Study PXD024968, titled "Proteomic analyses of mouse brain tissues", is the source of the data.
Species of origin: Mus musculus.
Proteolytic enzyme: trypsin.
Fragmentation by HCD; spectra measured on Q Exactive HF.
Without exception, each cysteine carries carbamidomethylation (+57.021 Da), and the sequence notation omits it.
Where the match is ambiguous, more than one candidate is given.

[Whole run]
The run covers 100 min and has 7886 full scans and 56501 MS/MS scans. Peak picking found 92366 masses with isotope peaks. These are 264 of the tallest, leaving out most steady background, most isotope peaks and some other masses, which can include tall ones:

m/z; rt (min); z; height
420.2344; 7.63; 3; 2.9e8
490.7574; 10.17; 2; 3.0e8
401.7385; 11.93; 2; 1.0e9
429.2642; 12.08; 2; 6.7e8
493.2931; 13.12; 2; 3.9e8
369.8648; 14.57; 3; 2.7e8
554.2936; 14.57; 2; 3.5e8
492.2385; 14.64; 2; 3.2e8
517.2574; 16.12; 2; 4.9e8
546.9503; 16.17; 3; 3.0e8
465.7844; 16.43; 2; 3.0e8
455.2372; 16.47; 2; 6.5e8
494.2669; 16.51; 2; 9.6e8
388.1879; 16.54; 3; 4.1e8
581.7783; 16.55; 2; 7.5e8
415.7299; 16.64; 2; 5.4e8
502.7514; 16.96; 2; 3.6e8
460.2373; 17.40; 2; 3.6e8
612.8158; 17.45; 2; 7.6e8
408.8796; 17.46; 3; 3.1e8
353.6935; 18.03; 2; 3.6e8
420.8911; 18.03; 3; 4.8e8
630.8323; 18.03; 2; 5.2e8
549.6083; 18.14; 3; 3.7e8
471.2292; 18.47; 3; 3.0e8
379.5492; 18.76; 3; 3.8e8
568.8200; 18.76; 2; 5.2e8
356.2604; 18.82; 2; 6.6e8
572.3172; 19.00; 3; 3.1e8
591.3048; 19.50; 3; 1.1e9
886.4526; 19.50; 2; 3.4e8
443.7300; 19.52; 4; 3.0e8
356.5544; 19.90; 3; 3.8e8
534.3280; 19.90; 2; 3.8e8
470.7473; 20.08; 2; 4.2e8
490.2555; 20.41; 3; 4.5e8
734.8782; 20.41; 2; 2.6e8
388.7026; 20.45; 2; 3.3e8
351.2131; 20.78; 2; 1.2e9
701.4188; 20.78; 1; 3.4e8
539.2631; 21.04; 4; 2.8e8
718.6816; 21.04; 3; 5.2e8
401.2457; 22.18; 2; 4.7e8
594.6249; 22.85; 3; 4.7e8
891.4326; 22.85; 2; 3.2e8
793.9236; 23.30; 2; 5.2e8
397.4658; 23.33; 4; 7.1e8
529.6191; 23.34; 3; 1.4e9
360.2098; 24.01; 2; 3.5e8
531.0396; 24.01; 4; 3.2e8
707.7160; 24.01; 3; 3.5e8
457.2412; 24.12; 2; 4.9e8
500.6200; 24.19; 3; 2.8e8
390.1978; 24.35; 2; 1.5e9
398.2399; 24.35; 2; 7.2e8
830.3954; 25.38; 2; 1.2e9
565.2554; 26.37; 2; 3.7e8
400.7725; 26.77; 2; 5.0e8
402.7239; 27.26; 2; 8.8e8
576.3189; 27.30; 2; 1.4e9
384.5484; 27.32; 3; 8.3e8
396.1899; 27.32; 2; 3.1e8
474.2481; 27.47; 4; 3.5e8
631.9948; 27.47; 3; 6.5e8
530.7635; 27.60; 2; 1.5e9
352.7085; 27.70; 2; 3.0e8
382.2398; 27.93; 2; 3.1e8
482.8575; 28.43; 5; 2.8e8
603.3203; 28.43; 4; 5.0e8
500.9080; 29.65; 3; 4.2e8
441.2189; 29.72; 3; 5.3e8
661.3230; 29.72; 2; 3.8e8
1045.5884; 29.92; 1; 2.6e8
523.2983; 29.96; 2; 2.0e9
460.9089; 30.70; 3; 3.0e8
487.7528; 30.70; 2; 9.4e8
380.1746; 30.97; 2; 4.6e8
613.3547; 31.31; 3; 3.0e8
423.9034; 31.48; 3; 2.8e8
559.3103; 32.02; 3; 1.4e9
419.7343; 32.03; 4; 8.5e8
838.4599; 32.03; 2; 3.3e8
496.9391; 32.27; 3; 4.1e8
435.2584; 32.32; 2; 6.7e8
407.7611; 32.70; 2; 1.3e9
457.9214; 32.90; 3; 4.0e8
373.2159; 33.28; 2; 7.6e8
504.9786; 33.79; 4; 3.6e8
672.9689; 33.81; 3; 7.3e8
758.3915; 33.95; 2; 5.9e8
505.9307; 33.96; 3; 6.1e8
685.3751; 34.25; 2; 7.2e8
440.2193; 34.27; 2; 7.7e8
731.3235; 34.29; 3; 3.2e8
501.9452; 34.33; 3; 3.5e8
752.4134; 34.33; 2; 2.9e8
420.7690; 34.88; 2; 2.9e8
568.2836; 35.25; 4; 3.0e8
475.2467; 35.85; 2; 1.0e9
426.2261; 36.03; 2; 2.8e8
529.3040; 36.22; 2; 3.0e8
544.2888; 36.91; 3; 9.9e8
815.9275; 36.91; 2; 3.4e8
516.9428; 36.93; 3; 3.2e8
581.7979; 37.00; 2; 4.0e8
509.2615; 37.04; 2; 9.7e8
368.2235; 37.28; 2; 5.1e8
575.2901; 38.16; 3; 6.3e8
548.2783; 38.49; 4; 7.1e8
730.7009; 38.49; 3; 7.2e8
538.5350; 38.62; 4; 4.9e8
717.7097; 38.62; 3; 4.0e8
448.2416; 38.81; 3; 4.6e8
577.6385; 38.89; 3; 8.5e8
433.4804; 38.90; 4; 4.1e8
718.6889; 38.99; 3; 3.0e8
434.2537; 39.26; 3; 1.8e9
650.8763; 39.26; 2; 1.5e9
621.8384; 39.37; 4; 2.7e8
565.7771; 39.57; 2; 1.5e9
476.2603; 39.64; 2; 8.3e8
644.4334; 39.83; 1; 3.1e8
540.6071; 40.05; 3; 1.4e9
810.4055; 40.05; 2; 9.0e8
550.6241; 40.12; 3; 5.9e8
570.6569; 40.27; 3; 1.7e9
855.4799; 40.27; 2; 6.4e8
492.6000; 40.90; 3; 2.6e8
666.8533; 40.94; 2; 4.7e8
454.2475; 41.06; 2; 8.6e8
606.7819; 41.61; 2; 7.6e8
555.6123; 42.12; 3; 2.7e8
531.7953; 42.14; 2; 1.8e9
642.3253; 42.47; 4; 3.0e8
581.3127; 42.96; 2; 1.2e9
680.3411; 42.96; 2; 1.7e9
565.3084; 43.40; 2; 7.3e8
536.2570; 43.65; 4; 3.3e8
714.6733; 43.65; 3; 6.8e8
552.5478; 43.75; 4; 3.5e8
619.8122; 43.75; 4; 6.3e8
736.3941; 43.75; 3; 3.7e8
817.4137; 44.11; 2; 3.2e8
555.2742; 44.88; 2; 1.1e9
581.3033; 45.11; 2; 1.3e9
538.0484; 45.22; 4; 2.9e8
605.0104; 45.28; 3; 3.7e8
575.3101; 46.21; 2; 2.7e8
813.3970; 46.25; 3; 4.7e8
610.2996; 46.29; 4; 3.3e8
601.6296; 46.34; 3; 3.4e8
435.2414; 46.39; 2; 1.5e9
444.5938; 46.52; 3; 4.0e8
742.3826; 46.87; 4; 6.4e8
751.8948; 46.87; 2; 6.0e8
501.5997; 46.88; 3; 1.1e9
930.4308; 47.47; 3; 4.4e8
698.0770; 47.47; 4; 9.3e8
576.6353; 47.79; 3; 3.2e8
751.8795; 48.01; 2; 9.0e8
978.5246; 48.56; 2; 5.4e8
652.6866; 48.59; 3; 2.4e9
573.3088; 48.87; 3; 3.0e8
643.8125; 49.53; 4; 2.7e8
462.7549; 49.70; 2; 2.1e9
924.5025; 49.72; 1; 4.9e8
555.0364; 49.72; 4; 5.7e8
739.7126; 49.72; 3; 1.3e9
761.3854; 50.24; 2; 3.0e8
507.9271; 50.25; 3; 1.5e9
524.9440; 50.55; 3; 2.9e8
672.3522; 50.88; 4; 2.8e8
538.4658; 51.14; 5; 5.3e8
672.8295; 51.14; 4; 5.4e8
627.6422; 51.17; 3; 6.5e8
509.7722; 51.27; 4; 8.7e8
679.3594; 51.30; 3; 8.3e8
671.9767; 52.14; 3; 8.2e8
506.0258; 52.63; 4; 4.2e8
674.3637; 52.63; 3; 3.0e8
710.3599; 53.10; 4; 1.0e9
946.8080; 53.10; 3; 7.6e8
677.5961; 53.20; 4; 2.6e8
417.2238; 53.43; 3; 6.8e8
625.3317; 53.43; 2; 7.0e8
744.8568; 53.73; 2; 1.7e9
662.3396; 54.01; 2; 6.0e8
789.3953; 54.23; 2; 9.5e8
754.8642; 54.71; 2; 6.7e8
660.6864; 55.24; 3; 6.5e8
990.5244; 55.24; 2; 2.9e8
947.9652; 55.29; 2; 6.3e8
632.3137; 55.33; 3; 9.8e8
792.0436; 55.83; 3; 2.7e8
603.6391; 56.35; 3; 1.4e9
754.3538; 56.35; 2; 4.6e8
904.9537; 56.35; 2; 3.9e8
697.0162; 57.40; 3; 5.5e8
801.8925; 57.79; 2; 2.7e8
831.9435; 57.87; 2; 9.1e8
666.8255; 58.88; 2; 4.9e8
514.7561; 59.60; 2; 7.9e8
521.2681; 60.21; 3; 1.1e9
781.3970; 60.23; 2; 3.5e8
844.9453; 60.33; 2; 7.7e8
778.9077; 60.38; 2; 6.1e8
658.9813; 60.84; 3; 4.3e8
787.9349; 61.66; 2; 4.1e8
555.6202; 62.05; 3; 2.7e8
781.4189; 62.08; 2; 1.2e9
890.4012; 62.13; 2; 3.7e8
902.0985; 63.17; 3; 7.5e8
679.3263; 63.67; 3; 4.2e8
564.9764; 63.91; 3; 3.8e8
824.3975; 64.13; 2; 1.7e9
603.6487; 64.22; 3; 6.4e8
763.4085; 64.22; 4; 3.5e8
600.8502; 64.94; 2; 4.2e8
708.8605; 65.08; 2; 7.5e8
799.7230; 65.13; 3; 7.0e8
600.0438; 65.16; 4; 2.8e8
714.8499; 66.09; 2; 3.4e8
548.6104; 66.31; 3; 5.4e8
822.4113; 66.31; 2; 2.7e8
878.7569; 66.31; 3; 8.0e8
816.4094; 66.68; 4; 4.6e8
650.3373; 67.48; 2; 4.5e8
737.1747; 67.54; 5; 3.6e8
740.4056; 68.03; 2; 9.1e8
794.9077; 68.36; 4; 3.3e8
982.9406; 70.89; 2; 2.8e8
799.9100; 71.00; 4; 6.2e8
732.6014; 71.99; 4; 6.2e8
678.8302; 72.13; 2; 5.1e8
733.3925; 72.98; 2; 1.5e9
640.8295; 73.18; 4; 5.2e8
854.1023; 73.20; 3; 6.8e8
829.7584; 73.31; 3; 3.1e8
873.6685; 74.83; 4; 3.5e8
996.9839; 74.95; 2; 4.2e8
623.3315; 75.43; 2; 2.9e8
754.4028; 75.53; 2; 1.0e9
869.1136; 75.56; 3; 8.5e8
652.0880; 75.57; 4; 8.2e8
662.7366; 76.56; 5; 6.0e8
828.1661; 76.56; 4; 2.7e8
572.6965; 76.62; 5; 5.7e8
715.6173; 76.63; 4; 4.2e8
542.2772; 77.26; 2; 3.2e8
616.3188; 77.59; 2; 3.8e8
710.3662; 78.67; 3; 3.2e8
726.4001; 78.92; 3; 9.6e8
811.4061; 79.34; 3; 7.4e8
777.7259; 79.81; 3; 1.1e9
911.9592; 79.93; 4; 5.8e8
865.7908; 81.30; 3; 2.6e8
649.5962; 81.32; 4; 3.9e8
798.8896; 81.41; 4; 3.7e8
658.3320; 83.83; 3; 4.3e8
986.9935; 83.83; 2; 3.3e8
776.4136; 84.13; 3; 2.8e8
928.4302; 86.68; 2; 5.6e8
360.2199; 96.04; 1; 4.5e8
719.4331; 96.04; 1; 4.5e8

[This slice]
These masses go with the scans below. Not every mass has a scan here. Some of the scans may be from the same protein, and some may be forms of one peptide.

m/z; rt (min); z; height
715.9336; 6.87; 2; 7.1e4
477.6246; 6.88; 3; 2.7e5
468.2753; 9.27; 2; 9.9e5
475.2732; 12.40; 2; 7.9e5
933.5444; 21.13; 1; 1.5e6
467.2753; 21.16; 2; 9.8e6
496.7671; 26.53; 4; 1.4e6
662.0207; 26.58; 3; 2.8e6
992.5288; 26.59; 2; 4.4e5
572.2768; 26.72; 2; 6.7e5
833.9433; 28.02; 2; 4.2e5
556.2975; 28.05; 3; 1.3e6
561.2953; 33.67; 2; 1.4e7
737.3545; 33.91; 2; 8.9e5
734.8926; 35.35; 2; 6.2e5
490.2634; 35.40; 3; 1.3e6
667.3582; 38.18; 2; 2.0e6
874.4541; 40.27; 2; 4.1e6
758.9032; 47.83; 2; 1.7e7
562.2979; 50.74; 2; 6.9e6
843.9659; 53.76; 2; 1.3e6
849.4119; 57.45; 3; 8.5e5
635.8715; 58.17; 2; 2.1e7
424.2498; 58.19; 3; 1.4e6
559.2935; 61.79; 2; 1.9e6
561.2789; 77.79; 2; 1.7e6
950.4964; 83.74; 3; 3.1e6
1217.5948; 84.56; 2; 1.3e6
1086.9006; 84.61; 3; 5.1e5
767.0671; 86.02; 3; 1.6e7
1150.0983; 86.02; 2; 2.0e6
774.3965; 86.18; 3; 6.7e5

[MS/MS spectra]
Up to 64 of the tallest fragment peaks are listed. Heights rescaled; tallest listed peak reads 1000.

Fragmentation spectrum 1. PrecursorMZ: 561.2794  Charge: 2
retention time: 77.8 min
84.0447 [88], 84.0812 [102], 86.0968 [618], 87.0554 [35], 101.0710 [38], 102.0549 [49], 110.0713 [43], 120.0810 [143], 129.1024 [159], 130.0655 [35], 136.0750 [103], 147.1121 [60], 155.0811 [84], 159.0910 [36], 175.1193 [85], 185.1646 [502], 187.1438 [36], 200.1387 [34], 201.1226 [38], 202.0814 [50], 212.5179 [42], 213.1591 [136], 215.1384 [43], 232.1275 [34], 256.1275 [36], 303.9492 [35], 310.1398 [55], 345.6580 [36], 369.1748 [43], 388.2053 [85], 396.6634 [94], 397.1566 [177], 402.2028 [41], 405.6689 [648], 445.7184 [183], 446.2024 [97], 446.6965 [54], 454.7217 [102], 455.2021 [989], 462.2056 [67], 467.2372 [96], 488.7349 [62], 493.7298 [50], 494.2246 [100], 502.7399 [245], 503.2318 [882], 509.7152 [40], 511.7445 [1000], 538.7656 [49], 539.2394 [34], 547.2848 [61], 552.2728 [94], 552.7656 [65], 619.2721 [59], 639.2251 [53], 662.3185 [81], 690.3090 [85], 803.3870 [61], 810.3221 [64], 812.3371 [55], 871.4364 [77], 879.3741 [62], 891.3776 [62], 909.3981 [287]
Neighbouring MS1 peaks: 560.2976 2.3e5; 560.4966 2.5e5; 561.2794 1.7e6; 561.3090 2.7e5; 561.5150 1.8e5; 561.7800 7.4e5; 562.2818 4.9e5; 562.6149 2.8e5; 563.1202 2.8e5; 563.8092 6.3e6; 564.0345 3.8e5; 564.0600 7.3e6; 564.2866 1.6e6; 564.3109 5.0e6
Peptide matches: {"VLPGVDALSNV, carrying a calcium ion in place of two protons (+37.947 Da) at an undetermined site": "moderate, 75%"}
Protein: Phosphoglycerate kinase 1 (Pgk1, P09411), if the peptide is right
Matched peaks: y2 (232.1275); y8 (812.3371); y9 (909.3981); b2 (213.1591); b6 (619.2721); b7 (690.3090); b8 (803.3870); y6-NH3 (639.2251); y9-H2O (891.3776); a2 (185.1646); a7 (662.3185); prec-H2O²⁺ (552.2728); prec-NH3²⁺ (552.7656); Imm-L/I (86.0968); Imm-N (87.0554)

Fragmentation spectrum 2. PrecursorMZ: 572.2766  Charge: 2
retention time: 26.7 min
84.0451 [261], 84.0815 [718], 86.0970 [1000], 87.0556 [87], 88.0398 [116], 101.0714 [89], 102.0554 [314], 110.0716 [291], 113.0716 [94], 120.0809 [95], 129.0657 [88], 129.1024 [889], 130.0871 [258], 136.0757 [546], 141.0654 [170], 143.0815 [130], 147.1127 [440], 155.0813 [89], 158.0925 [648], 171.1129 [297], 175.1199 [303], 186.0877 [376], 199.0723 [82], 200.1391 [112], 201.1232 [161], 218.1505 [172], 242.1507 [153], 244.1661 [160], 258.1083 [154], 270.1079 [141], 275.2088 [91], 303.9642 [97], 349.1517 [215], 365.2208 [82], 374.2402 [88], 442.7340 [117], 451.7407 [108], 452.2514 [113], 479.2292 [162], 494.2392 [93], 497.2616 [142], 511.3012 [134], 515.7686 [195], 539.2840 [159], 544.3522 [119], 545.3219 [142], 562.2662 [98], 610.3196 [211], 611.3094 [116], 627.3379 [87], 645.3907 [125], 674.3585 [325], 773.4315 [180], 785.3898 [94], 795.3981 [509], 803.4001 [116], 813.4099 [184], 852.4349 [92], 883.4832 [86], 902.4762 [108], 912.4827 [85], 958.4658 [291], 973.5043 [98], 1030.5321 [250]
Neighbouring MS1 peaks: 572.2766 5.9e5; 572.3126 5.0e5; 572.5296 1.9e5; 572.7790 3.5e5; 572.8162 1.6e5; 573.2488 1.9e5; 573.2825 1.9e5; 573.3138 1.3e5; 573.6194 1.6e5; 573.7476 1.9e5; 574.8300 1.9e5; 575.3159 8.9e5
Peptide matches: {"NAYGQASSFAK": "very strong, 99%"}
Protein: Myomesin-3 (Myom3, A2ABU4)
Matched peaks: y1 (147.1127); y2 (218.1505); y3 (365.2208); y4 (452.2514); y5 (539.2840); y6 (610.3196); y8 (795.3981); y9 (958.4658); b2 (186.0877); b3 (349.1517); y1-H2O (129.1024); y1-NH3 (130.0871); y2-H2O (200.1391); y2-NH3 (201.1232); a1 (87.0556); a2 (158.0925); Imm-Q-NH3 (84.0451); Imm-K-NH3 (84.0815); Imm-Q (101.0714); Imm-F (120.0809); Imm-Y (136.0757)
Looks chimeric with: IGAEVYHNLK (2+), giving b2 (171.1129); b3 (242.1507); y3 (374.2402); y4 (511.3012); y6 (773.4315); y7 (902.4762); y9 (1030.5321)

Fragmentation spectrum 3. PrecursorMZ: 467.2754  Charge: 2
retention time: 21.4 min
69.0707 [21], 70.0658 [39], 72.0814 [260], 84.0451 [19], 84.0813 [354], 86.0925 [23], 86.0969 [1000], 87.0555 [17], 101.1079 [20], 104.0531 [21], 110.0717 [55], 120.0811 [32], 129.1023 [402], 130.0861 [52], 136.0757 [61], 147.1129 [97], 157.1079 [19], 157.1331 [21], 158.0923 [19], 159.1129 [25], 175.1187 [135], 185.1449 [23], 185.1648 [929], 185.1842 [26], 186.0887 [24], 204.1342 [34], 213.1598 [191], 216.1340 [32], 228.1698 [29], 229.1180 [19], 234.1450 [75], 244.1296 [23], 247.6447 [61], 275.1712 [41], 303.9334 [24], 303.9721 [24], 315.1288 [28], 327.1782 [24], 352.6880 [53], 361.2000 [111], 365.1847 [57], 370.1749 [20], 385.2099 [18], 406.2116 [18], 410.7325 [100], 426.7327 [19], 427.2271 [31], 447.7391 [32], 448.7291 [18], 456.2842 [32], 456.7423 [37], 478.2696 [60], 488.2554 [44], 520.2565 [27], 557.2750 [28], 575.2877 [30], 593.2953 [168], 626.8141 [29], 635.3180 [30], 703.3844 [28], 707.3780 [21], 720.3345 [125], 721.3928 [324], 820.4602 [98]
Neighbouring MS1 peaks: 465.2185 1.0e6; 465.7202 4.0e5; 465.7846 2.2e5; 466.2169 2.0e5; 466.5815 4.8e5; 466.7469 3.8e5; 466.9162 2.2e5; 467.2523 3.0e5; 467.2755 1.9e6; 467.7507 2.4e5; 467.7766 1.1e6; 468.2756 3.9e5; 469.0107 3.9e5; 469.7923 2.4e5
Peptide matches: {"IVKDLMSK": "very strong, 99%"}
Protein: Phosphoglycerate kinase 1 (Pgk1, P09411)
Matched peaks: y1 (147.1129); y2 (234.1450); y3 (365.1847); y4 (478.2696); y5 (593.2953); y6 (721.3928); y6²⁺ (361.2000); y7 (820.4602); y7²⁺ (410.7325); b2 (213.1598); b4 (456.2842); y1-H2O (129.1023); y1-NH3 (130.0861); y2-H2O (216.1340); y5-H2O (575.2877); y6-H2O (703.3844); y6-NH3²⁺ (352.6880); a2 (185.1648); internal VK (228.1698); internal DL (229.1180); internal KD (244.1296); internal KDLM (488.2554); Imm-V (72.0814); Imm-K-NH3 (84.0813); Imm-L/I (86.0969); Imm-K (101.1079); Imm-M (104.0531)
Looks chimeric with: VIAENMAGK (2+), giving y2 (204.1342); y3 (275.1712); y4 (406.2116); y5 (520.2565); y7 (720.3345)

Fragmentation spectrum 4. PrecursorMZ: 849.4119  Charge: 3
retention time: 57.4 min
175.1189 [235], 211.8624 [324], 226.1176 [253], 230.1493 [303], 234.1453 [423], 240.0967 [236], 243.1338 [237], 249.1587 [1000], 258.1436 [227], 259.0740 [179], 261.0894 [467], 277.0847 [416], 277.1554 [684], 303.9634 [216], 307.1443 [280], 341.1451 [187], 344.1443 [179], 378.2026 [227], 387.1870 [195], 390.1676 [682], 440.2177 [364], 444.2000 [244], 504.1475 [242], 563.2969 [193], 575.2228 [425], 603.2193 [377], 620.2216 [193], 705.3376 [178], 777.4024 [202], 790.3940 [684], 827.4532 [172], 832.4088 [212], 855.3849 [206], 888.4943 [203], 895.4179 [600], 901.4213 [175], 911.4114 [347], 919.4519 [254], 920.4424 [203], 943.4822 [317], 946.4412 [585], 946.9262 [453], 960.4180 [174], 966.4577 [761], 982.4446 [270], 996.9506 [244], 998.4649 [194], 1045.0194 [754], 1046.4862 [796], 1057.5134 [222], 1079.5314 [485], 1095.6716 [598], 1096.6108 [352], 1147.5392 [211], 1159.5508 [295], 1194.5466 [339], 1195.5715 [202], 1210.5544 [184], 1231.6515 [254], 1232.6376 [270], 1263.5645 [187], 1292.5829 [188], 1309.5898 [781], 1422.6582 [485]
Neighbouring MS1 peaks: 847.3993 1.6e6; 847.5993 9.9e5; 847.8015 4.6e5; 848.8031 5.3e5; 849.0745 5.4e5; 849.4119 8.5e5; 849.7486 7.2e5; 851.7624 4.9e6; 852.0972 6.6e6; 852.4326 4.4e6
Peptide matches: {"YLYLTPQDYTQISSQNSVHCK with an M+1 precursor": "strong, 90%"}
Protein: Acetyl-CoA carboxylase 2 (Acacb, E9Q4Z2)
Matched peaks: y2 (307.1443); y3 (444.2000); y9 (1046.4862); y10 (1159.5508); y16²⁺ (946.4412); y17²⁺ (996.9506); b2 (277.1554); b3 (440.2177); y7-NH3 (855.3849); a2 (249.1587); internal PQD (341.1451); internal YLT (378.2026)

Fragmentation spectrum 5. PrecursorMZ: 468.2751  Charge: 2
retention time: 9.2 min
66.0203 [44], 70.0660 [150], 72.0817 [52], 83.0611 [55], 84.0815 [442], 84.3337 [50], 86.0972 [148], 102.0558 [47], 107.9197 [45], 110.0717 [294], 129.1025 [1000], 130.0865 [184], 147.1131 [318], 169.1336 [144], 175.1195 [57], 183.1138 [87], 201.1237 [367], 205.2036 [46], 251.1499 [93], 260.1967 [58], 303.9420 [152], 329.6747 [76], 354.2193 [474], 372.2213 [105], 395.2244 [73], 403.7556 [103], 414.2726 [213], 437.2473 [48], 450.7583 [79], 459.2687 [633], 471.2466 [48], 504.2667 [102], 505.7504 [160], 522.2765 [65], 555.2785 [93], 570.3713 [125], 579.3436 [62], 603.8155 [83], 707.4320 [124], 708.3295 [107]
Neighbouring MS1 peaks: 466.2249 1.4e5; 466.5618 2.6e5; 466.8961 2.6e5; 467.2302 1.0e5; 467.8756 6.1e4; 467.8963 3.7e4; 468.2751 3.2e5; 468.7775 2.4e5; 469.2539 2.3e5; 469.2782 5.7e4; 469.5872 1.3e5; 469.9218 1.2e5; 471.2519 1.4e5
Peptide matches: {"EVHRPGLK": "very strong, 99%"}
Protein: Large ribosomal subunit protein uL3-like (Rpl3l, E9PWZ3)
Matched peaks: y1 (147.1131); y2 (260.1967); y4 (414.2726); y5 (570.3713); y6 (707.4320); y6²⁺ (354.2193); y7²⁺ (403.7556); b4 (522.2765); b7²⁺ (395.2244); y1-H2O (129.1025); y1-NH3 (130.0865); b4-H2O (504.2667); b6-H2O²⁺ (329.6747); a1 (102.0558); a2 (201.1237); prec-H2O²⁺ (459.2687); Imm-P (70.0660); Imm-V (72.0817); Imm-K-NH3 (84.0815); Imm-L/I (86.0972); Imm-H (110.0717)

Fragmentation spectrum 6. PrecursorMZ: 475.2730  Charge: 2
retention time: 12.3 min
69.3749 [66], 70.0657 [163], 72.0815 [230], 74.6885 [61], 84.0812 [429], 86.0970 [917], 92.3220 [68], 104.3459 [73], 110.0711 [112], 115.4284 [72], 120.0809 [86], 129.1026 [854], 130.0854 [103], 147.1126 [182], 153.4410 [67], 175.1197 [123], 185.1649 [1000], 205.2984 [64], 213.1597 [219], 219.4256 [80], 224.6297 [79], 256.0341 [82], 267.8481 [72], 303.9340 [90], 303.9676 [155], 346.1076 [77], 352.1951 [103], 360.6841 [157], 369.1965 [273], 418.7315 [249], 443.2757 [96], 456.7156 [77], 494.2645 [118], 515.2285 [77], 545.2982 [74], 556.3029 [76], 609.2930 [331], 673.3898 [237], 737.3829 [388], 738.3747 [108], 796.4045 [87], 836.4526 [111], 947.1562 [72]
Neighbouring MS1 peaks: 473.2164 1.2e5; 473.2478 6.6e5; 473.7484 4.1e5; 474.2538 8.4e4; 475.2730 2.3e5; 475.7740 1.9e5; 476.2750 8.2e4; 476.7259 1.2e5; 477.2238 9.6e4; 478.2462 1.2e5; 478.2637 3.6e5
Compared with scan 3, this peptide measures about 16.00 Da heavier. The peaks in common include that scan's b2 and y1. Moved by the same mass, divided by the ion's charge: that scan's y4 to 494.2645, y5 to 609.2930, y6 to 737.3829, y6²⁺ to 369.1965, y7 to 836.4526.
Peptide matches: {"IVKDLM(+15.99)SK": "very strong, 99%"}
Protein: Phosphoglycerate kinase 1 (Pgk1, P09411)
Matched peaks: y1 (147.1126); y4 (494.2645); y5 (609.2930); y6 (737.3829); y6²⁺ (369.1965); y7 (836.4526); y7²⁺ (418.7315); b2 (213.1597); y1-H2O (129.1026); y1-NH3 (130.0854); y6-CH4SO (673.3898); y6-NH3²⁺ (360.6841); a2 (185.1649); prec-CH4SO²⁺ (443.2757); Imm-V (72.0815); Imm-K-NH3 (84.0812); Imm-L/I (86.0970)

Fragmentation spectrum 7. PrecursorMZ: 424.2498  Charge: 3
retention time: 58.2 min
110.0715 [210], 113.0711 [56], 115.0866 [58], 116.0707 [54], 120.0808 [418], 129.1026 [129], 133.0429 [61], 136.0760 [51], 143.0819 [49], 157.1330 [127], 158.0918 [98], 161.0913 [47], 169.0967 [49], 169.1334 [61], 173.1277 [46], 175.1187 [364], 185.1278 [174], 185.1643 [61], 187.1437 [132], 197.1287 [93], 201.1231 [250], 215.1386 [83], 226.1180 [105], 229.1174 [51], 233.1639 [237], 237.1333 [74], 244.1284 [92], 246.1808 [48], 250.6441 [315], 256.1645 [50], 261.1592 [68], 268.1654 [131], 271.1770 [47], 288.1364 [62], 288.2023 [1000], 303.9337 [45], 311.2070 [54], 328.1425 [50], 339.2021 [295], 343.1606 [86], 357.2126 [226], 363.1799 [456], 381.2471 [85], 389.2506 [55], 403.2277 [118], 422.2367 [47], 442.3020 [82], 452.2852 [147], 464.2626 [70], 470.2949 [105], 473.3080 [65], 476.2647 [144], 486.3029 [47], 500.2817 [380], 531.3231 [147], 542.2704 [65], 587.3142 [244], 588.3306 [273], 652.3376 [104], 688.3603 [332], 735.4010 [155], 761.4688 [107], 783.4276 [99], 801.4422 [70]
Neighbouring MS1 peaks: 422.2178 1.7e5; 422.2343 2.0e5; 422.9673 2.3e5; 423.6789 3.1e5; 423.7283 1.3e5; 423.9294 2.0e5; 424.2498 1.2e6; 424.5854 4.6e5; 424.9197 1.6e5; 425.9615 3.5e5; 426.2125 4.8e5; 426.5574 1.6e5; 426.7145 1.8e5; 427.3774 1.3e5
Peptide matches: {"IAATILTSPDLR": "very strong, 99%"}
Protein: Aspartate aminotransferase, mitochondrial (Got2, P05202)
Matched peaks: y1 (175.1187); y2 (288.2023); y3 (403.2277); y4 (500.2817); y4²⁺ (250.6441); y5 (587.3142); y6 (688.3603); y7 (801.4422); b2 (185.1278); b3 (256.1645); b4 (357.2126); b5 (470.2949); y1-NH3 (158.0918); y2-NH3 (271.1770); y7-H2O (783.4276); b4-H2O (339.2021); b5-H2O (452.2852); a2 (157.1330); a5 (442.3020); internal AA-CO (115.0866); internal AA (143.0819); internal TI-CO (187.1437); internal TI-H2O (197.1287); internal DL-CO (201.1231); internal TI (215.1386); internal AAT-H2O (226.1180); internal DL (229.1174); internal AAT (244.1284)

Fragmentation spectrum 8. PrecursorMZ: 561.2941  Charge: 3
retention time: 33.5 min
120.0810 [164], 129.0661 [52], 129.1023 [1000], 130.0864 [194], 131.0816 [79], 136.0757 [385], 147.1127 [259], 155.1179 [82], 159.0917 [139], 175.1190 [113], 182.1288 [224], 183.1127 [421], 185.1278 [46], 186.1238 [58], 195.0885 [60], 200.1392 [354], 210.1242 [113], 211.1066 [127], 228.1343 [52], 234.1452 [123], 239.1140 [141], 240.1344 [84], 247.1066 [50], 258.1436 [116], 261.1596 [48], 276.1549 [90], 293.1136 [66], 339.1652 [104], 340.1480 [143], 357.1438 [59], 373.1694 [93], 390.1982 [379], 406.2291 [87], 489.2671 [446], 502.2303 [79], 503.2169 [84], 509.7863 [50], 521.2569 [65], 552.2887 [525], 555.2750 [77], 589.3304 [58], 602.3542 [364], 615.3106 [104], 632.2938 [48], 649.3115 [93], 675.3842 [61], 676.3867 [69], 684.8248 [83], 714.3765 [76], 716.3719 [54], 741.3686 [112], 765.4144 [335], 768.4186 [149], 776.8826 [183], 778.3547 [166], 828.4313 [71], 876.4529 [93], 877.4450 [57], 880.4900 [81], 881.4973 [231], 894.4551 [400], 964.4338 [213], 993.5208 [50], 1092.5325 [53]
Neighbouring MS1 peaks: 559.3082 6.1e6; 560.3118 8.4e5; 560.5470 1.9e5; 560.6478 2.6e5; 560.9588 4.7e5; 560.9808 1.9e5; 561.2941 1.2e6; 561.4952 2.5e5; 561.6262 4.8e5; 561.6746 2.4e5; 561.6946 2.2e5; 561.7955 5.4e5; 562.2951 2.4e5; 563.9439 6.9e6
Peptide matches: {"KALFEKWEQDTASK with an M+1 precursor": "very strong, 99%"}
Protein: Smoothelin-like protein 2 (Smtnl2, Q8CI12)
Matched peaks: y1 (147.1127); y2 (234.1452); y4 (406.2291); y5 (521.2569); y6 (649.3115); y7 (778.3547); y8 (964.4338); y9 (1092.5325); y11²⁺ (684.8248); y12²⁺ (741.3686); y13²⁺ (776.8826); b2 (200.1392); b5 (589.3304); y1-H2O (129.1023); y1-NH3 (130.0864); y6-NH3 (632.2938); b2-H2O (182.1288); b2-NH3 (183.1127); prec-NH3³⁺ (555.2750); Imm-F (120.0810); Imm-W (159.0917)

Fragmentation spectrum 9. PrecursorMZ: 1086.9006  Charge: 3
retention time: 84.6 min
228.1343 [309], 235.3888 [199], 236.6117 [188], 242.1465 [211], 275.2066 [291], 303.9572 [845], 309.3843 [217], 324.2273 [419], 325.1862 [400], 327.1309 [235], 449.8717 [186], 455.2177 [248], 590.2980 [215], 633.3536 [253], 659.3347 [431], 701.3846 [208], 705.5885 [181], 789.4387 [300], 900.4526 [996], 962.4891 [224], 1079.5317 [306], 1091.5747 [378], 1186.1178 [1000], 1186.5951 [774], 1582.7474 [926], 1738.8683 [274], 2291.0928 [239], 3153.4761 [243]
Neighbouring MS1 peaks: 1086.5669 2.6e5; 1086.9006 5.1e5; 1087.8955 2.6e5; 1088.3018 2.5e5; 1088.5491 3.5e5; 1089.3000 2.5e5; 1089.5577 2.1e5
Peptide matches: {"NLPLIYGDPPPEVIGVPLEDLDPYYSDKK with an M+2 precursor": "strong, 90%"}
Protein: Sodium channel protein type 4 subunit alpha (Scn4a, Q9ER60)
Matched peaks: y2 (275.2066); y7 (900.4526); y13 (1582.7474); y15 (1738.8683); y21²⁺ (1186.1178); b2 (228.1343); b3 (325.1862); internal LPL (324.2273)

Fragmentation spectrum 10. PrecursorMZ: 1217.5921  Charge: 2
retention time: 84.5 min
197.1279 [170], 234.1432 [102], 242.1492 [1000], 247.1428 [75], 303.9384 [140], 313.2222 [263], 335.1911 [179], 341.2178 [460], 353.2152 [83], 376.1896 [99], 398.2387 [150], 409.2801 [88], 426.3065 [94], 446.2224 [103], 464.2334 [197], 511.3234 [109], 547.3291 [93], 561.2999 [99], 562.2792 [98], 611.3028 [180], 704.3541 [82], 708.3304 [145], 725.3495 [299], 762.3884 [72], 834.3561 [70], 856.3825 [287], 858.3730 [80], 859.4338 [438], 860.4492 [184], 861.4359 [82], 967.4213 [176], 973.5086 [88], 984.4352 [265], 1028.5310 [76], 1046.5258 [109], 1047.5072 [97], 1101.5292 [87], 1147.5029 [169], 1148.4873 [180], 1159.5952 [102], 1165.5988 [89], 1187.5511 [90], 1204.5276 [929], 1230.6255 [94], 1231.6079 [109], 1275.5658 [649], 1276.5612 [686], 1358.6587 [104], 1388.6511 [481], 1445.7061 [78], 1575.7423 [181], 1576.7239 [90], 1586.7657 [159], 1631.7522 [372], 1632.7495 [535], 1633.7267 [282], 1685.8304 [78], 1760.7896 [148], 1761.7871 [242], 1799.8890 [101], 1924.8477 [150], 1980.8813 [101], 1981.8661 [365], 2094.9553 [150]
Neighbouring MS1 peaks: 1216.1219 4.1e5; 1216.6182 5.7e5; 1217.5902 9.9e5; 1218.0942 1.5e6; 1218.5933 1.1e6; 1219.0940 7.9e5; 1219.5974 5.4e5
Peptide matches: {"GALVLGYEGWLAGYQMNFETSK": "very strong, 99%"}
Protein: Non-selective voltage-gated ion channel VDAC1 (Vdac1, Q60932)
Matched peaks: y2 (234.1432); y3 (335.1911); y4 (464.2334); y5 (611.3028); y6 (725.3495); y7 (856.3825); y8 (984.4352); y9 (1147.5029); y10 (1204.5276); y11 (1275.5658); y12 (1388.6511); y14 (1631.7522); y15 (1760.7896); y17 (1980.8813); b3 (242.1492); b4 (341.2178); b6 (511.3234); b9 (860.4492); b10 (1046.5258); y4-H2O (446.2224); y8-NH3 (967.4213); a4 (313.2222); y11 iso1 (1276.5612); y14 iso1 (1632.7495); y15 iso1 (1761.7871)

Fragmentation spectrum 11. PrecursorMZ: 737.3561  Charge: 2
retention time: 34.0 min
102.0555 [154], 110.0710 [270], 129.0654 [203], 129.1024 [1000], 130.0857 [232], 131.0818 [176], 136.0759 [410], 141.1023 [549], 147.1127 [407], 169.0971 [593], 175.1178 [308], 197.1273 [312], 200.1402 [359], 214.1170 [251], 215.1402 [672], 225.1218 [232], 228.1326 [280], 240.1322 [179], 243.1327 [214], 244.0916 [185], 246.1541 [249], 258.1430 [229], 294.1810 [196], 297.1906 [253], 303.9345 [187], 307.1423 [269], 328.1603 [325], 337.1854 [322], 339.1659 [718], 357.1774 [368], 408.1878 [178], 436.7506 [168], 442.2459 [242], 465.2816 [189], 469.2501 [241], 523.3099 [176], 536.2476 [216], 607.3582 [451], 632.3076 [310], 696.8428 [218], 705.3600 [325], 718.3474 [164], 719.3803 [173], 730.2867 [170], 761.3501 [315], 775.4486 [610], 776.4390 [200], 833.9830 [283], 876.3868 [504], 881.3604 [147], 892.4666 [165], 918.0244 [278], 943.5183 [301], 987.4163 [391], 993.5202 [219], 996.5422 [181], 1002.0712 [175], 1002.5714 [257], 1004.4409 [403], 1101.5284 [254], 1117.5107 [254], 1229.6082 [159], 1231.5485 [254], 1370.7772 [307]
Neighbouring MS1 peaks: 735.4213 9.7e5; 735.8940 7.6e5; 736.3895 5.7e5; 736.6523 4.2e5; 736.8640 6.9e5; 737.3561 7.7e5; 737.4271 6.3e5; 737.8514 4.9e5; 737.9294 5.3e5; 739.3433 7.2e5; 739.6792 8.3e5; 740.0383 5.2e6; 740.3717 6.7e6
Peptide matches: {"EINLQDYEGHQK": "strong, 90%"}
Protein: Fibrinogen alpha chain (Fga, E9PV24)
Matched peaks: y1 (147.1127); y4 (469.2501); y6 (761.3501); y7 (876.3868); y8 (1004.4409); y9 (1117.5107); y10 (1231.5485); b2 (243.1327); b3 (357.1774); y1-H2O (129.1024); y1-NH3 (130.0857); y2-NH3 (258.1430); y8-NH3 (987.4163); b2-H2O (225.1218); b3-H2O (339.1659); a1 (102.0555); a2 (215.1402); Imm-H (110.0710); Imm-Y (136.0759)

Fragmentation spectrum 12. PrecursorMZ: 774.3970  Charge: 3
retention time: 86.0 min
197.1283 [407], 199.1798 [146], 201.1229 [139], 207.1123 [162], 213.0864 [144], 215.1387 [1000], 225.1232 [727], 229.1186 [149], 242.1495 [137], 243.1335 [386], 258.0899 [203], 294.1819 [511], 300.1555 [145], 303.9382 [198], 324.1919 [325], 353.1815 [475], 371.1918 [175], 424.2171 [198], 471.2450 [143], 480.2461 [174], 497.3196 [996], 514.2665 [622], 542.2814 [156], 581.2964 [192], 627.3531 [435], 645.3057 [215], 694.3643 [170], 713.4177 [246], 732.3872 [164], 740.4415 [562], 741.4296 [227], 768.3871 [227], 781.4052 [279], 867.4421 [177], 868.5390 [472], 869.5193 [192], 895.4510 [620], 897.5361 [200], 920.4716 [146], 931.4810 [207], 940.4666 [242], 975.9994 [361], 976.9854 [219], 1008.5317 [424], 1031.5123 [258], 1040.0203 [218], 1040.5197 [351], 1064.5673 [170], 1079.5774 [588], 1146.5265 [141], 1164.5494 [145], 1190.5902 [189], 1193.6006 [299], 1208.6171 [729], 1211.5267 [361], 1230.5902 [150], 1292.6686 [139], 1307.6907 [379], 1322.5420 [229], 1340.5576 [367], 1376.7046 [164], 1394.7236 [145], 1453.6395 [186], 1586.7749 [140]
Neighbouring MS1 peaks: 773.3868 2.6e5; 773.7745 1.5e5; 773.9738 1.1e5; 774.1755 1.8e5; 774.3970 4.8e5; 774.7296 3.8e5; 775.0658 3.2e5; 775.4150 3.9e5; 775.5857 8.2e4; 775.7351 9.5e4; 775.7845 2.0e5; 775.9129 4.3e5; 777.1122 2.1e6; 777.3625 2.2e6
Peptide matches: {"ELQAFENIEDEIKLIGYFK + a sodium ion in place of a proton (+21.982 Da) (site open)": "strong, 90%"}
Protein: Calsequestrin-1 (Casq1, O09165)
Matched peaks: y2 (294.1819); y4 (514.2665); y5 (627.3531); y6 (740.4415); y7 (868.5390); y11 (1376.7046); y15²⁺ (940.4666); y16²⁺ (975.9994); y17²⁺ (1040.0203); b2 (243.1335); b3 (371.1918); b10 (1211.5267); b11 (1340.5576); b12 (1453.6395); y15-H2O²⁺ (931.4810); y17-NH3²⁺ (1031.5123); b2-H2O (225.1232); b3-H2O (353.1815); b4-H2O (424.2171); b11-H2O (1322.5420); b15-H2O²⁺ (895.4510); a2 (215.1387); prec-H2O³⁺ (768.3871); internal LQ (242.1495); y17²⁺ iso1 (1040.5197)

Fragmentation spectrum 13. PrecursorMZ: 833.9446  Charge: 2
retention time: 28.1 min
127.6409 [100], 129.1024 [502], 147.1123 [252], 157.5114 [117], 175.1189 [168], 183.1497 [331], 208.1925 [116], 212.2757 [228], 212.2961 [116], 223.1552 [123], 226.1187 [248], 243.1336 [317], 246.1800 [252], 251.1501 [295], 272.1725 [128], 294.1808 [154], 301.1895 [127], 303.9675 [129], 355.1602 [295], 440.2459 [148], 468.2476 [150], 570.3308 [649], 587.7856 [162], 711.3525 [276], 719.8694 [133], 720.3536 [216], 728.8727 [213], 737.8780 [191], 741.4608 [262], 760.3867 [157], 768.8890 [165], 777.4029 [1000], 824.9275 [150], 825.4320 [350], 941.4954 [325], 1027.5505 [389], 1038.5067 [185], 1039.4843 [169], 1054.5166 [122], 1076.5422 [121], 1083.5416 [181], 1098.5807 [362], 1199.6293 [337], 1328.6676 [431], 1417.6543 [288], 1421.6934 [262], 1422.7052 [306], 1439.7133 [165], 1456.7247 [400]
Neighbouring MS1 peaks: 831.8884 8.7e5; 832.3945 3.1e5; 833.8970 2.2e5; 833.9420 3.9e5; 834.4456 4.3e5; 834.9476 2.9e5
Peptide matches: {"LPQETAGNDRPIEVK": "very strong, 99%"}
Protein: Protein phosphatase 1 regulatory subunit 3A (Ppp1r3a, Q99MR9)
Matched peaks: y1 (147.1123); y2 (246.1800); y6 (741.4608); y9 (1027.5505); y10 (1098.5807); y11 (1199.6293); y12 (1328.6676); y13 (1456.7247); y13²⁺ (728.8727); y14²⁺ (777.4029); b4 (468.2476); b13 (1421.6934); b13²⁺ (711.3525); y1-H2O (129.1024); y13-NH3 (1439.7133); y13-H2O²⁺ (719.8694); y13-NH3²⁺ (720.3536); y14-NH3²⁺ (768.8890); a2 (183.1497); a4 (440.2459); prec-H2O²⁺ (824.9275); prec-NH3²⁺ (825.4320); internal PQ (226.1187); internal IE (243.1336); internal PQE (355.1602); b13 iso1 (1422.7052)

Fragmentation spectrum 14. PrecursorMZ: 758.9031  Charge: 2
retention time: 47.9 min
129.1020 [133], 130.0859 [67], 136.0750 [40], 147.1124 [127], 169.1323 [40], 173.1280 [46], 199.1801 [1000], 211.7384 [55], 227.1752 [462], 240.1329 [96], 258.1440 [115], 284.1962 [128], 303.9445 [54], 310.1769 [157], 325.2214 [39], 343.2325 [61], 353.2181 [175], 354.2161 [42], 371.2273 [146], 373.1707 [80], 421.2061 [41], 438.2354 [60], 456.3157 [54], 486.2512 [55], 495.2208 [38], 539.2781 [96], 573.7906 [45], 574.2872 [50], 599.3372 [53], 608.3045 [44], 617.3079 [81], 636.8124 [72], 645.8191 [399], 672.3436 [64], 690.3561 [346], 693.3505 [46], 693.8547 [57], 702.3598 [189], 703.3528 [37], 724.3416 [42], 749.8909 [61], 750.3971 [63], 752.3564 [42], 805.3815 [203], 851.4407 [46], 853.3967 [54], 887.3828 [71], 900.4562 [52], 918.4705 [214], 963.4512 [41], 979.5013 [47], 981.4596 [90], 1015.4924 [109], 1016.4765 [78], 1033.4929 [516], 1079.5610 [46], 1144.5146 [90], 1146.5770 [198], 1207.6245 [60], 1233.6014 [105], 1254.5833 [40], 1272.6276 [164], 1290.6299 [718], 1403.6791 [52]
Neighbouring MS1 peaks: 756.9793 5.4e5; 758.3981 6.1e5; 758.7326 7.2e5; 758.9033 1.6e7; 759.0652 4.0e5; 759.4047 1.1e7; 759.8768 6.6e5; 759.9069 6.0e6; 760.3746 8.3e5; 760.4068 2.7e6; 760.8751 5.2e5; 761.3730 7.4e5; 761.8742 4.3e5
Peptide matches: {"LLASIDIDHTQYK": "very strong, 99%"}
Protein: Myosin-3 (Myh3, P13541)
Matched peaks: y1 (147.1124); y2 (310.1769); y3 (438.2354); y4 (539.2781); y11 (1290.6299); y11²⁺ (645.8191); y12²⁺ (702.3598); b2 (227.1752); b10 (1079.5610); b11 (1207.6245); y1-H2O (129.1020); y1-NH3 (130.0859); y3-NH3 (421.2061); y11-H2O (1272.6276); y11-H2O²⁺ (636.8124); y12-H2O²⁺ (693.3505); y12-NH3²⁺ (693.8547); a2 (199.1801); prec-H2O²⁺ (749.8909); prec-NH3²⁺ (750.3971); Imm-Y (136.0750)

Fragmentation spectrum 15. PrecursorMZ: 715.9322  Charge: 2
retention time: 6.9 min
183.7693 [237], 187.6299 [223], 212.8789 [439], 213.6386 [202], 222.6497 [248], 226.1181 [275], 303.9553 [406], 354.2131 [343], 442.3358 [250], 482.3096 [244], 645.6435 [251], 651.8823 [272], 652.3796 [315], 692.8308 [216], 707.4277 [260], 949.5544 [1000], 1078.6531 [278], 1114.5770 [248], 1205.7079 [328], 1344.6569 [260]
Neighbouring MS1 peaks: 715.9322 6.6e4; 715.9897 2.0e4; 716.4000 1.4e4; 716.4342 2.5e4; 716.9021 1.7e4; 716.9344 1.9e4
Peptide matches: {"KPQKPIPRPQNK": "strong, 90%"}
Protein: Sodium channel protein type 4 subunit alpha (Scn4a, Q9ER60)
Matched peaks: y8 (949.5544); y10 (1205.7079); y11²⁺ (651.8823); b3 (354.2131); b4 (482.3096); y11²⁺ iso1 (652.3796)

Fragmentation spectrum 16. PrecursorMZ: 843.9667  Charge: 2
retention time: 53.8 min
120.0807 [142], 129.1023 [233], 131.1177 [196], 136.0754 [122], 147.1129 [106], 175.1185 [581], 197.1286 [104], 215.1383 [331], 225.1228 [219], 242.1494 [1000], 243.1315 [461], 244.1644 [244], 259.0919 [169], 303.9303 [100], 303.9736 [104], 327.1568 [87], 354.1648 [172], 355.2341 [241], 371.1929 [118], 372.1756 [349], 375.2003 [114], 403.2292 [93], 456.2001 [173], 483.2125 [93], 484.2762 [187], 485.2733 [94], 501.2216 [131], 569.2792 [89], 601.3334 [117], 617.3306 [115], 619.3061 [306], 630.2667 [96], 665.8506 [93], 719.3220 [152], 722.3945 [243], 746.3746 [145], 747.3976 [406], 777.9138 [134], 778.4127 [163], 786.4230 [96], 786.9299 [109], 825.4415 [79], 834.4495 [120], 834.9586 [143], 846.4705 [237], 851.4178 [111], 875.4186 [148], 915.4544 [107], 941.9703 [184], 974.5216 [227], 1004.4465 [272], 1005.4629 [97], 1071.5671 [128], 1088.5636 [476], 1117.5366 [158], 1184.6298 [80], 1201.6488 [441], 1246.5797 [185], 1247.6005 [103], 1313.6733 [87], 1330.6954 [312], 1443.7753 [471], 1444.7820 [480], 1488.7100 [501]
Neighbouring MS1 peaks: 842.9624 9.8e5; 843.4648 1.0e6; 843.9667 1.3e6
Peptide matches: unknown
Some peaks fit a peptide that may have been co-isolated: IQLELNQVKSEIDR (2+), giving y1 (175.1185); b2 (242.1494); b3 (355.2341); y3 (403.2292); b4 (484.2762); y5 (619.3061); y6 (747.3976); y7 (846.4705); y8 (974.5216); y9 (1088.5636); y10 (1201.6488); y11 (1330.6954); y12 (1443.7753)

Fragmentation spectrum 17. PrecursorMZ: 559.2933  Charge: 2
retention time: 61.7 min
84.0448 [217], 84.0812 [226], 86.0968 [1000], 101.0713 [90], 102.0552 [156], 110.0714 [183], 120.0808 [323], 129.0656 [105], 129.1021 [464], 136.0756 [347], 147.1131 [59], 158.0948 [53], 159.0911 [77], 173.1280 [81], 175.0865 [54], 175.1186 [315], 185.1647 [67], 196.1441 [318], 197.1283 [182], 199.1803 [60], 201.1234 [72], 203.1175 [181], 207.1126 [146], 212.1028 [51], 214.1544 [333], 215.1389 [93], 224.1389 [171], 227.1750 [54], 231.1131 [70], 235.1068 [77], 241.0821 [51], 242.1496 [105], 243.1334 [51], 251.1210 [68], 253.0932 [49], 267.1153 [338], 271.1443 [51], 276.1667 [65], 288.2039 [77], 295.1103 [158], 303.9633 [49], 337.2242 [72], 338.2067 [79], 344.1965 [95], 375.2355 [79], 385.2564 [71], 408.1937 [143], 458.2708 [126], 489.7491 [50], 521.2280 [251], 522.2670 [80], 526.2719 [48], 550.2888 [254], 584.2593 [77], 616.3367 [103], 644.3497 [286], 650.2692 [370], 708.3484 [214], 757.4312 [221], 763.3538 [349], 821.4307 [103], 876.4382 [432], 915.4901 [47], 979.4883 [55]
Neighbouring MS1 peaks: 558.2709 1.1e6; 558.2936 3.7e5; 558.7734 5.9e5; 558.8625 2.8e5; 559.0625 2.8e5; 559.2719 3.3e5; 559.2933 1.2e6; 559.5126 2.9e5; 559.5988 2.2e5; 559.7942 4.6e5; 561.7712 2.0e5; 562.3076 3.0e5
Peptide matches: {"QILLEWCR": "very strong, 99%"}
Protein: Smoothelin-like protein 2 (Smtnl2, Q8CI12)
Matched peaks: y1 (175.1186); y3 (521.2280); y4 (650.2692); y5 (763.3538); y6 (876.4382); b2 (242.1496); y1-NH3 (158.0948); b2-H2O (224.1389); b3-H2O (337.2242); b3-NH3 (338.2067); a1 (101.0713); a2 (214.1544); prec-H2O²⁺ (550.2888); Imm-E-H2O (84.0448); Imm-L/I (86.0968); Imm-E (102.0552); Imm-W (159.0911)
Looks chimeric with: M(+15.99)FLWM(+15.99)VTR (2+), giving y2 (276.1667); b2 (295.1103); y3 (375.2355); b3 (408.1937); y4 (522.2670); y5 (708.3484); y6 (821.4307)

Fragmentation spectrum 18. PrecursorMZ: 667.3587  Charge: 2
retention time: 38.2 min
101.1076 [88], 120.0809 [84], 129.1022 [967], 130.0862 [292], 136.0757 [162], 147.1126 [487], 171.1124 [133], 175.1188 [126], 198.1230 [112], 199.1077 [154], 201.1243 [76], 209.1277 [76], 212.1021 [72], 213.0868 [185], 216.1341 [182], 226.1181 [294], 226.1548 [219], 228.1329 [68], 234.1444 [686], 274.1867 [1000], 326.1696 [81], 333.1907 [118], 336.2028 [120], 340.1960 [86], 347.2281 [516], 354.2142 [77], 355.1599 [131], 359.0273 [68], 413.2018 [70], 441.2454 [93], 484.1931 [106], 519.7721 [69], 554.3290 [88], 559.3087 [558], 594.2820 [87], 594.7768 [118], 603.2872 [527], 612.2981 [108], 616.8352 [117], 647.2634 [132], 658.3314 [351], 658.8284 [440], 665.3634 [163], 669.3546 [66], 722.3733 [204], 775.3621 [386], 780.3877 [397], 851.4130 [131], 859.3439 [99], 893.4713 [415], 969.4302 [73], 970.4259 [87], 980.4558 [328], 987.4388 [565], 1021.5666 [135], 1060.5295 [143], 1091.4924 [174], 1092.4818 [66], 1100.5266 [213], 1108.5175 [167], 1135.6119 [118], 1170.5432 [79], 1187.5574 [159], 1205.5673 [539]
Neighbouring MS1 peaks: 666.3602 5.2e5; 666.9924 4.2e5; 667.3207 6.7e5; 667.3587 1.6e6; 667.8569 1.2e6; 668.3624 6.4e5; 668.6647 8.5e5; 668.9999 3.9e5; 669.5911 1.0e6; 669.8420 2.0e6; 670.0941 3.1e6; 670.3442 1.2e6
Peptide matches: {"TPNKIDLYDVR": "very strong, 99%"}
Protein: Voltage-dependent calcium channel subunit alpha-2/delta-1 (Cacna2d1, O08532)
Matched peaks: y1 (175.1188); y2 (274.1867); y5 (665.3634); y6 (780.3877); y7 (893.4713); y8 (1021.5666); y9 (1135.6119); y10²⁺ (616.8352); b2 (199.1077); b4 (441.2454); b5 (554.3290); b6 (669.3546); b9 (1060.5295); y9-H2O²⁺ (559.3087); a2 (171.1124); internal PNK (340.1960); Imm-K (101.1076); Imm-Y (136.0757)

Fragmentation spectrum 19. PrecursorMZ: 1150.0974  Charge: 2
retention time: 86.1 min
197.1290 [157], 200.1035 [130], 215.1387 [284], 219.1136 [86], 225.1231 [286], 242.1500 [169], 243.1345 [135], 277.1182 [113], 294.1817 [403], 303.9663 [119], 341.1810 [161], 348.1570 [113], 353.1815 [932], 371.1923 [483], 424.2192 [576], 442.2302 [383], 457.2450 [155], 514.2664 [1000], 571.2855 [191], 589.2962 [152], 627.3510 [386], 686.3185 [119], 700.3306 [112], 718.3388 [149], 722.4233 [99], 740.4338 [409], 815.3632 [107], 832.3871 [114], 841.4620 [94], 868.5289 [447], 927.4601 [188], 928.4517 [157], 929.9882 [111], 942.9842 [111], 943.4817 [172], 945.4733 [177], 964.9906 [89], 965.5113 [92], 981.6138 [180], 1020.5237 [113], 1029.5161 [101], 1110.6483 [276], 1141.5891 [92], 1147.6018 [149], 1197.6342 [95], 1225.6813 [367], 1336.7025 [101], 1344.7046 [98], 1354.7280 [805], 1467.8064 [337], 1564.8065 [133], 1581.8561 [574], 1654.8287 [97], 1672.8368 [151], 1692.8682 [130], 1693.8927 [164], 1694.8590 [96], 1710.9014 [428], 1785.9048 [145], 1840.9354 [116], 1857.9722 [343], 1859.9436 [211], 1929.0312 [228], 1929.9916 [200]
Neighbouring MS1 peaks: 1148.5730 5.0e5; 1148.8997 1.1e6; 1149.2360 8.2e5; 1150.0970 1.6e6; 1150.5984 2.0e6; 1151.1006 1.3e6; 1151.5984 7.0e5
Relative to scan 12, the neutral mass is about 21.99 Da lighter. The peaks in common include that scan's b2, b3, y2, y4, y5, y6 and y7. Shifted by that mass: that scan's y11 to 1354.7280.
Peptide matches: {"ELQAFENIEDEIKLIGYFK": "very strong, 99%"}
Protein: Calsequestrin-1 (Casq1, O09165)
Matched peaks: y2 (294.1817); y3 (457.2450); y4 (514.2664); y5 (627.3510); y6 (740.4338); y7 (868.5289); y8 (981.6138); y9 (1110.6483); y10 (1225.6813); y11 (1354.7280); y12 (1467.8064); y13 (1581.8561); y14 (1710.9014); y15 (1857.9722); b2 (243.1345); b3 (371.1923); b4 (442.2302); b5 (589.2962); b6 (718.3388); b7 (832.3871); b8 (945.4733); b14 (1672.8368); y11-H2O (1336.7025); y14-H2O (1692.8682); y15-NH3 (1840.9354); y17-NH3²⁺ (1020.5237); b2-H2O (225.1231); b3-H2O (353.1815); b4-H2O (424.2192); b5-H2O (571.2855); b6-H2O (700.3306); b7-NH3 (815.3632); b8-H2O (927.4601); b8-NH3 (928.4517); b14-H2O (1654.8287); a2 (215.1387); prec-NH3²⁺ (1141.5891); internal QA (200.1035); internal AF (219.1136); internal LQ (242.1500); internal FE (277.1182); internal AFE (348.1570)

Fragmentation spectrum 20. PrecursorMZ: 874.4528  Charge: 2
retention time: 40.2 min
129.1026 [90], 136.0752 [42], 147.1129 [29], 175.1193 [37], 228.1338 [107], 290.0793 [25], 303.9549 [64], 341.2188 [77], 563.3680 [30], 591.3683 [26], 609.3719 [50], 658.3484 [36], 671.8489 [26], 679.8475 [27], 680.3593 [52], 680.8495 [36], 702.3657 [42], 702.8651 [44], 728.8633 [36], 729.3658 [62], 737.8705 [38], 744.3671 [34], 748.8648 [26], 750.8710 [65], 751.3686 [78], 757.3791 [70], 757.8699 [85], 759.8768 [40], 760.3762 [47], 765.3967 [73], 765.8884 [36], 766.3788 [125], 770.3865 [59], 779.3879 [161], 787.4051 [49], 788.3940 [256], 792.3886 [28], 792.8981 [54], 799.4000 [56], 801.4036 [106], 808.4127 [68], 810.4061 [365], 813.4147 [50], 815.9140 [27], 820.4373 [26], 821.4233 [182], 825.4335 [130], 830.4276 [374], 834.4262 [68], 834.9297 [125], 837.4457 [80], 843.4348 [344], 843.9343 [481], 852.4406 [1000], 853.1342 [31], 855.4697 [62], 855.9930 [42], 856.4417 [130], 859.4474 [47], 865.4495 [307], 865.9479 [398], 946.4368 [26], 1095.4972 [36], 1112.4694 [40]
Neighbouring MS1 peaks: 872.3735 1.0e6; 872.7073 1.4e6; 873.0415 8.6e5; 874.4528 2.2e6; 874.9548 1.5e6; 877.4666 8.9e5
Peptide matches: unknown

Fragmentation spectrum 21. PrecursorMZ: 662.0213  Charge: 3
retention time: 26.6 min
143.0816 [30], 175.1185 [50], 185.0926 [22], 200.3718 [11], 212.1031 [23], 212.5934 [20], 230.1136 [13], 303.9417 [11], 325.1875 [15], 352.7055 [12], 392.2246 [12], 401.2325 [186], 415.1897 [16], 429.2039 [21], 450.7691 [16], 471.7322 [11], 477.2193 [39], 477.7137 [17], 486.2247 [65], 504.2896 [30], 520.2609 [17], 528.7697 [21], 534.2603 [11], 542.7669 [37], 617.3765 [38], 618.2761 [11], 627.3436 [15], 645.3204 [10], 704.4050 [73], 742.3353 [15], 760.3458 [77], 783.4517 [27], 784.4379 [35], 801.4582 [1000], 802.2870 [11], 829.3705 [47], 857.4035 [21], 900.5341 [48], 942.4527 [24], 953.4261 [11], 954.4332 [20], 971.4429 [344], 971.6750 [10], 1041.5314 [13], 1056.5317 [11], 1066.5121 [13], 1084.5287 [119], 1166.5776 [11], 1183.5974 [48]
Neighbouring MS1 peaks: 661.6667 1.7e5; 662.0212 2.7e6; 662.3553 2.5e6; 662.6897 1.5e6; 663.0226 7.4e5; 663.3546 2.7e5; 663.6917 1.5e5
Peptide matches: {"AASGTKEDPNLVPSISNKR": "very strong, 99%"}
Protein: Cytochrome c oxidase subunit 5B, mitochondrial (Cox5b, P19536)
Matched peaks: y1 (175.1185); y4 (504.2896); y5 (617.3765); y6 (704.4050); y6²⁺ (352.7055); y7 (801.4582); y7²⁺ (401.2325); y8 (900.5341); y8²⁺ (450.7691); b2 (143.0816); b3 (230.1136); b7 (645.3204); b8 (760.3458); b9 (857.4035); b9²⁺ (429.2039); b10 (971.4429); b10²⁺ (486.2247); b11 (1084.5287); b11²⁺ (542.7669); b12 (1183.5974); y7-H2O (783.4517); y7-NH3 (784.4379); y7-H2O²⁺ (392.2246); b3-H2O (212.1031); b8-H2O (742.3353); b10-H2O (953.4261); b10-H2O²⁺ (477.2193); b10-NH3²⁺ (477.7137); b11-H2O (1066.5121); b12-NH3 (1166.5776); a11 (1056.5317); internal PS (185.0926); internal PNL (325.1875); internal PSISNK (627.3436)

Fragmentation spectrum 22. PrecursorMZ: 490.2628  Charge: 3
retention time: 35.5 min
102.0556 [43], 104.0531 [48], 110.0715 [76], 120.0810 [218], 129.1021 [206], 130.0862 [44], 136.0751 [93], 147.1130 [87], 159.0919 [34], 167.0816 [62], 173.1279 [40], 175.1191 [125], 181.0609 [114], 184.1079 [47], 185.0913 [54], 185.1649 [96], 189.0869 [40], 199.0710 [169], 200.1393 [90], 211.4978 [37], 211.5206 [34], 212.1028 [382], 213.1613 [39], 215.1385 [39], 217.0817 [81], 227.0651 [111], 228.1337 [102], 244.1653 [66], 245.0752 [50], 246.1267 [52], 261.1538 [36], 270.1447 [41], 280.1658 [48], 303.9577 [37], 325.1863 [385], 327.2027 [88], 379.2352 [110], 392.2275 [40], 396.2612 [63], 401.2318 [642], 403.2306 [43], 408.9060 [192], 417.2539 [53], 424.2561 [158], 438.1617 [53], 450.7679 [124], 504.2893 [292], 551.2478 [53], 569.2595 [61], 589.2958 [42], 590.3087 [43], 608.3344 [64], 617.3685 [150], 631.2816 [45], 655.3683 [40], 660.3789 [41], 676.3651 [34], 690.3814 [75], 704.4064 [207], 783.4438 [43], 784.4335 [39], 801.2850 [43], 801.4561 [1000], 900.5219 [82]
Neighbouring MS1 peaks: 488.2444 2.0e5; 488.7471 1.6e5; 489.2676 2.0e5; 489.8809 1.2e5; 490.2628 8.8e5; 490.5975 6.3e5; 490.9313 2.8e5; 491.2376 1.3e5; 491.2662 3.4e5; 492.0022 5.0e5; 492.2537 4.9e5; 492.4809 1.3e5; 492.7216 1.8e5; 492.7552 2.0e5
Relative to scan 21, this peptide measures about 515.28 Da lighter. Recurring here: that scan's y1, y4, y5, y6, y7, y7²⁺, y8 and y8²⁺. Moved by the same mass: that scan's b8 to 245.0752 (b2 here), b11 to 569.2595 (b5 here).
Peptide matches: {"EDPNLVPSISNKR": "very strong, 99%"}
Protein: Cytochrome c oxidase subunit 5B, mitochondrial (Cox5b, P19536)
Matched peaks: y1 (175.1191); y3 (417.2539); y4 (504.2893); y5 (617.3685); y6 (704.4064); y7 (801.4561); y7²⁺ (401.2318); y8 (900.5219); y8²⁺ (450.7679); y11³⁺ (408.9060); b2 (245.0752); b5 (569.2595); y7-H2O (783.4438); y7-NH3 (784.4335); y7-H2O²⁺ (392.2275); b2-H2O (227.0651); b4-H2O (438.1617); b5-H2O (551.2478); a1 (102.0556); a2 (217.0817); internal PS-H2O (167.0816); internal PN-CO (184.1079); internal PS (185.0913); internal LV-CO (185.1649); internal NL-CO (200.1393); internal PN (212.1028); internal LV (213.1613); internal NL (228.1337); internal PNL (325.1863); internal NLV (327.2027); internal PNLV (424.2561)

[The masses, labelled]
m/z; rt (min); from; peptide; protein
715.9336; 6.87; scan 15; KPQKPIPRPQNK; Scn4a
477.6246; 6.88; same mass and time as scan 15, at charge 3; KPQKPIPRPQNK; Scn4a
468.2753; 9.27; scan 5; EVHRPGLK; Rpl3l
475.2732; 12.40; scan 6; IVKDLM(+15.99)SK; Pgk1
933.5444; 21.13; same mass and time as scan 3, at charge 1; IVKDLMSK; Pgk1
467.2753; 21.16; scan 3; IVKDLMSK; Pgk1
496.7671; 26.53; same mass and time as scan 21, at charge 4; AASGTKEDPNLVPSISNKR; Cox5b
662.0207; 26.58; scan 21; AASGTKEDPNLVPSISNKR; Cox5b
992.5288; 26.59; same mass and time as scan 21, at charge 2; AASGTKEDPNLVPSISNKR; Cox5b
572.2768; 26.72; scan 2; NAYGQASSFAK; Myom3
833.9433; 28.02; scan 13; LPQETAGNDRPIEVK; Ppp1r3a
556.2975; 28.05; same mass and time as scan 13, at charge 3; LPQETAGNDRPIEVK; Ppp1r3a
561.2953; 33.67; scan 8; KALFEKWEQDTASK with an M+1 precursor; Smtnl2
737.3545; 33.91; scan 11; EINLQDYEGHQK; Fga
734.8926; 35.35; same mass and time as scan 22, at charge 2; EDPNLVPSISNKR; Cox5b
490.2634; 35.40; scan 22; EDPNLVPSISNKR; Cox5b
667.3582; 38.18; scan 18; TPNKIDLYDVR; Cacna2d1
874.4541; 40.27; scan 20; unassigned; -
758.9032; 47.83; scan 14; LLASIDIDHTQYK; Myh3
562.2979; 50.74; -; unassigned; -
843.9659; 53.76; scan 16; unassigned; -
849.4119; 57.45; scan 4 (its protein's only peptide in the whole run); YLYLTPQDYTQISSQNSVHCK with an M+1 precursor; Acacb (rests on one peptide)
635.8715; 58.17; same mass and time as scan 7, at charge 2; IAATILTSPDLR; Got2
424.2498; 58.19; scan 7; IAATILTSPDLR; Got2
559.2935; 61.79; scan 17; QILLEWCR; Smtnl2
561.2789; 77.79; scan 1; VLPGVDALSNV and a calcium ion in place of two protons (+37.947 Da), position not fixed by the fragments (uncertain); Pgk1, if the peptide is right
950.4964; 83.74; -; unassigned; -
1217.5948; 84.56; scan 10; GALVLGYEGWLAGYQMNFETSK; Vdac1
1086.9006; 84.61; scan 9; NLPLIYGDPPPEVIGVPLEDLDPYYSDKK with an M+2 precursor; Scn4a
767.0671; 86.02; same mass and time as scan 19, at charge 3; ELQAFENIEDEIKLIGYFK; Casq1
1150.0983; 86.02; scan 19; ELQAFENIEDEIKLIGYFK; Casq1
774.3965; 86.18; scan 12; ELQAFENIEDEIKLIGYFK, carrying a sodium ion in place of a proton (+21.982 Da) at an undetermined site; Casq1

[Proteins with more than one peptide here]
- Scans 8 and 17: 2 peptides of Smoothelin-like protein 2 (Smtnl2, Q8CI12). These scans cover residues 312-325 and 350-357 of its 456 residues.
- Scans 9 and 15: 2 peptides of Sodium channel protein type 4 subunit alpha (Scn4a, Q9ER60). These scans cover residues 63-91 and 1324-1335 of its 1841 residues.
- Scans 21 and 22: 2 peptides of Cytochrome c oxidase subunit 5B, mitochondrial (Cox5b, P19536). These scans cover residues 68-86 of its 128 residues.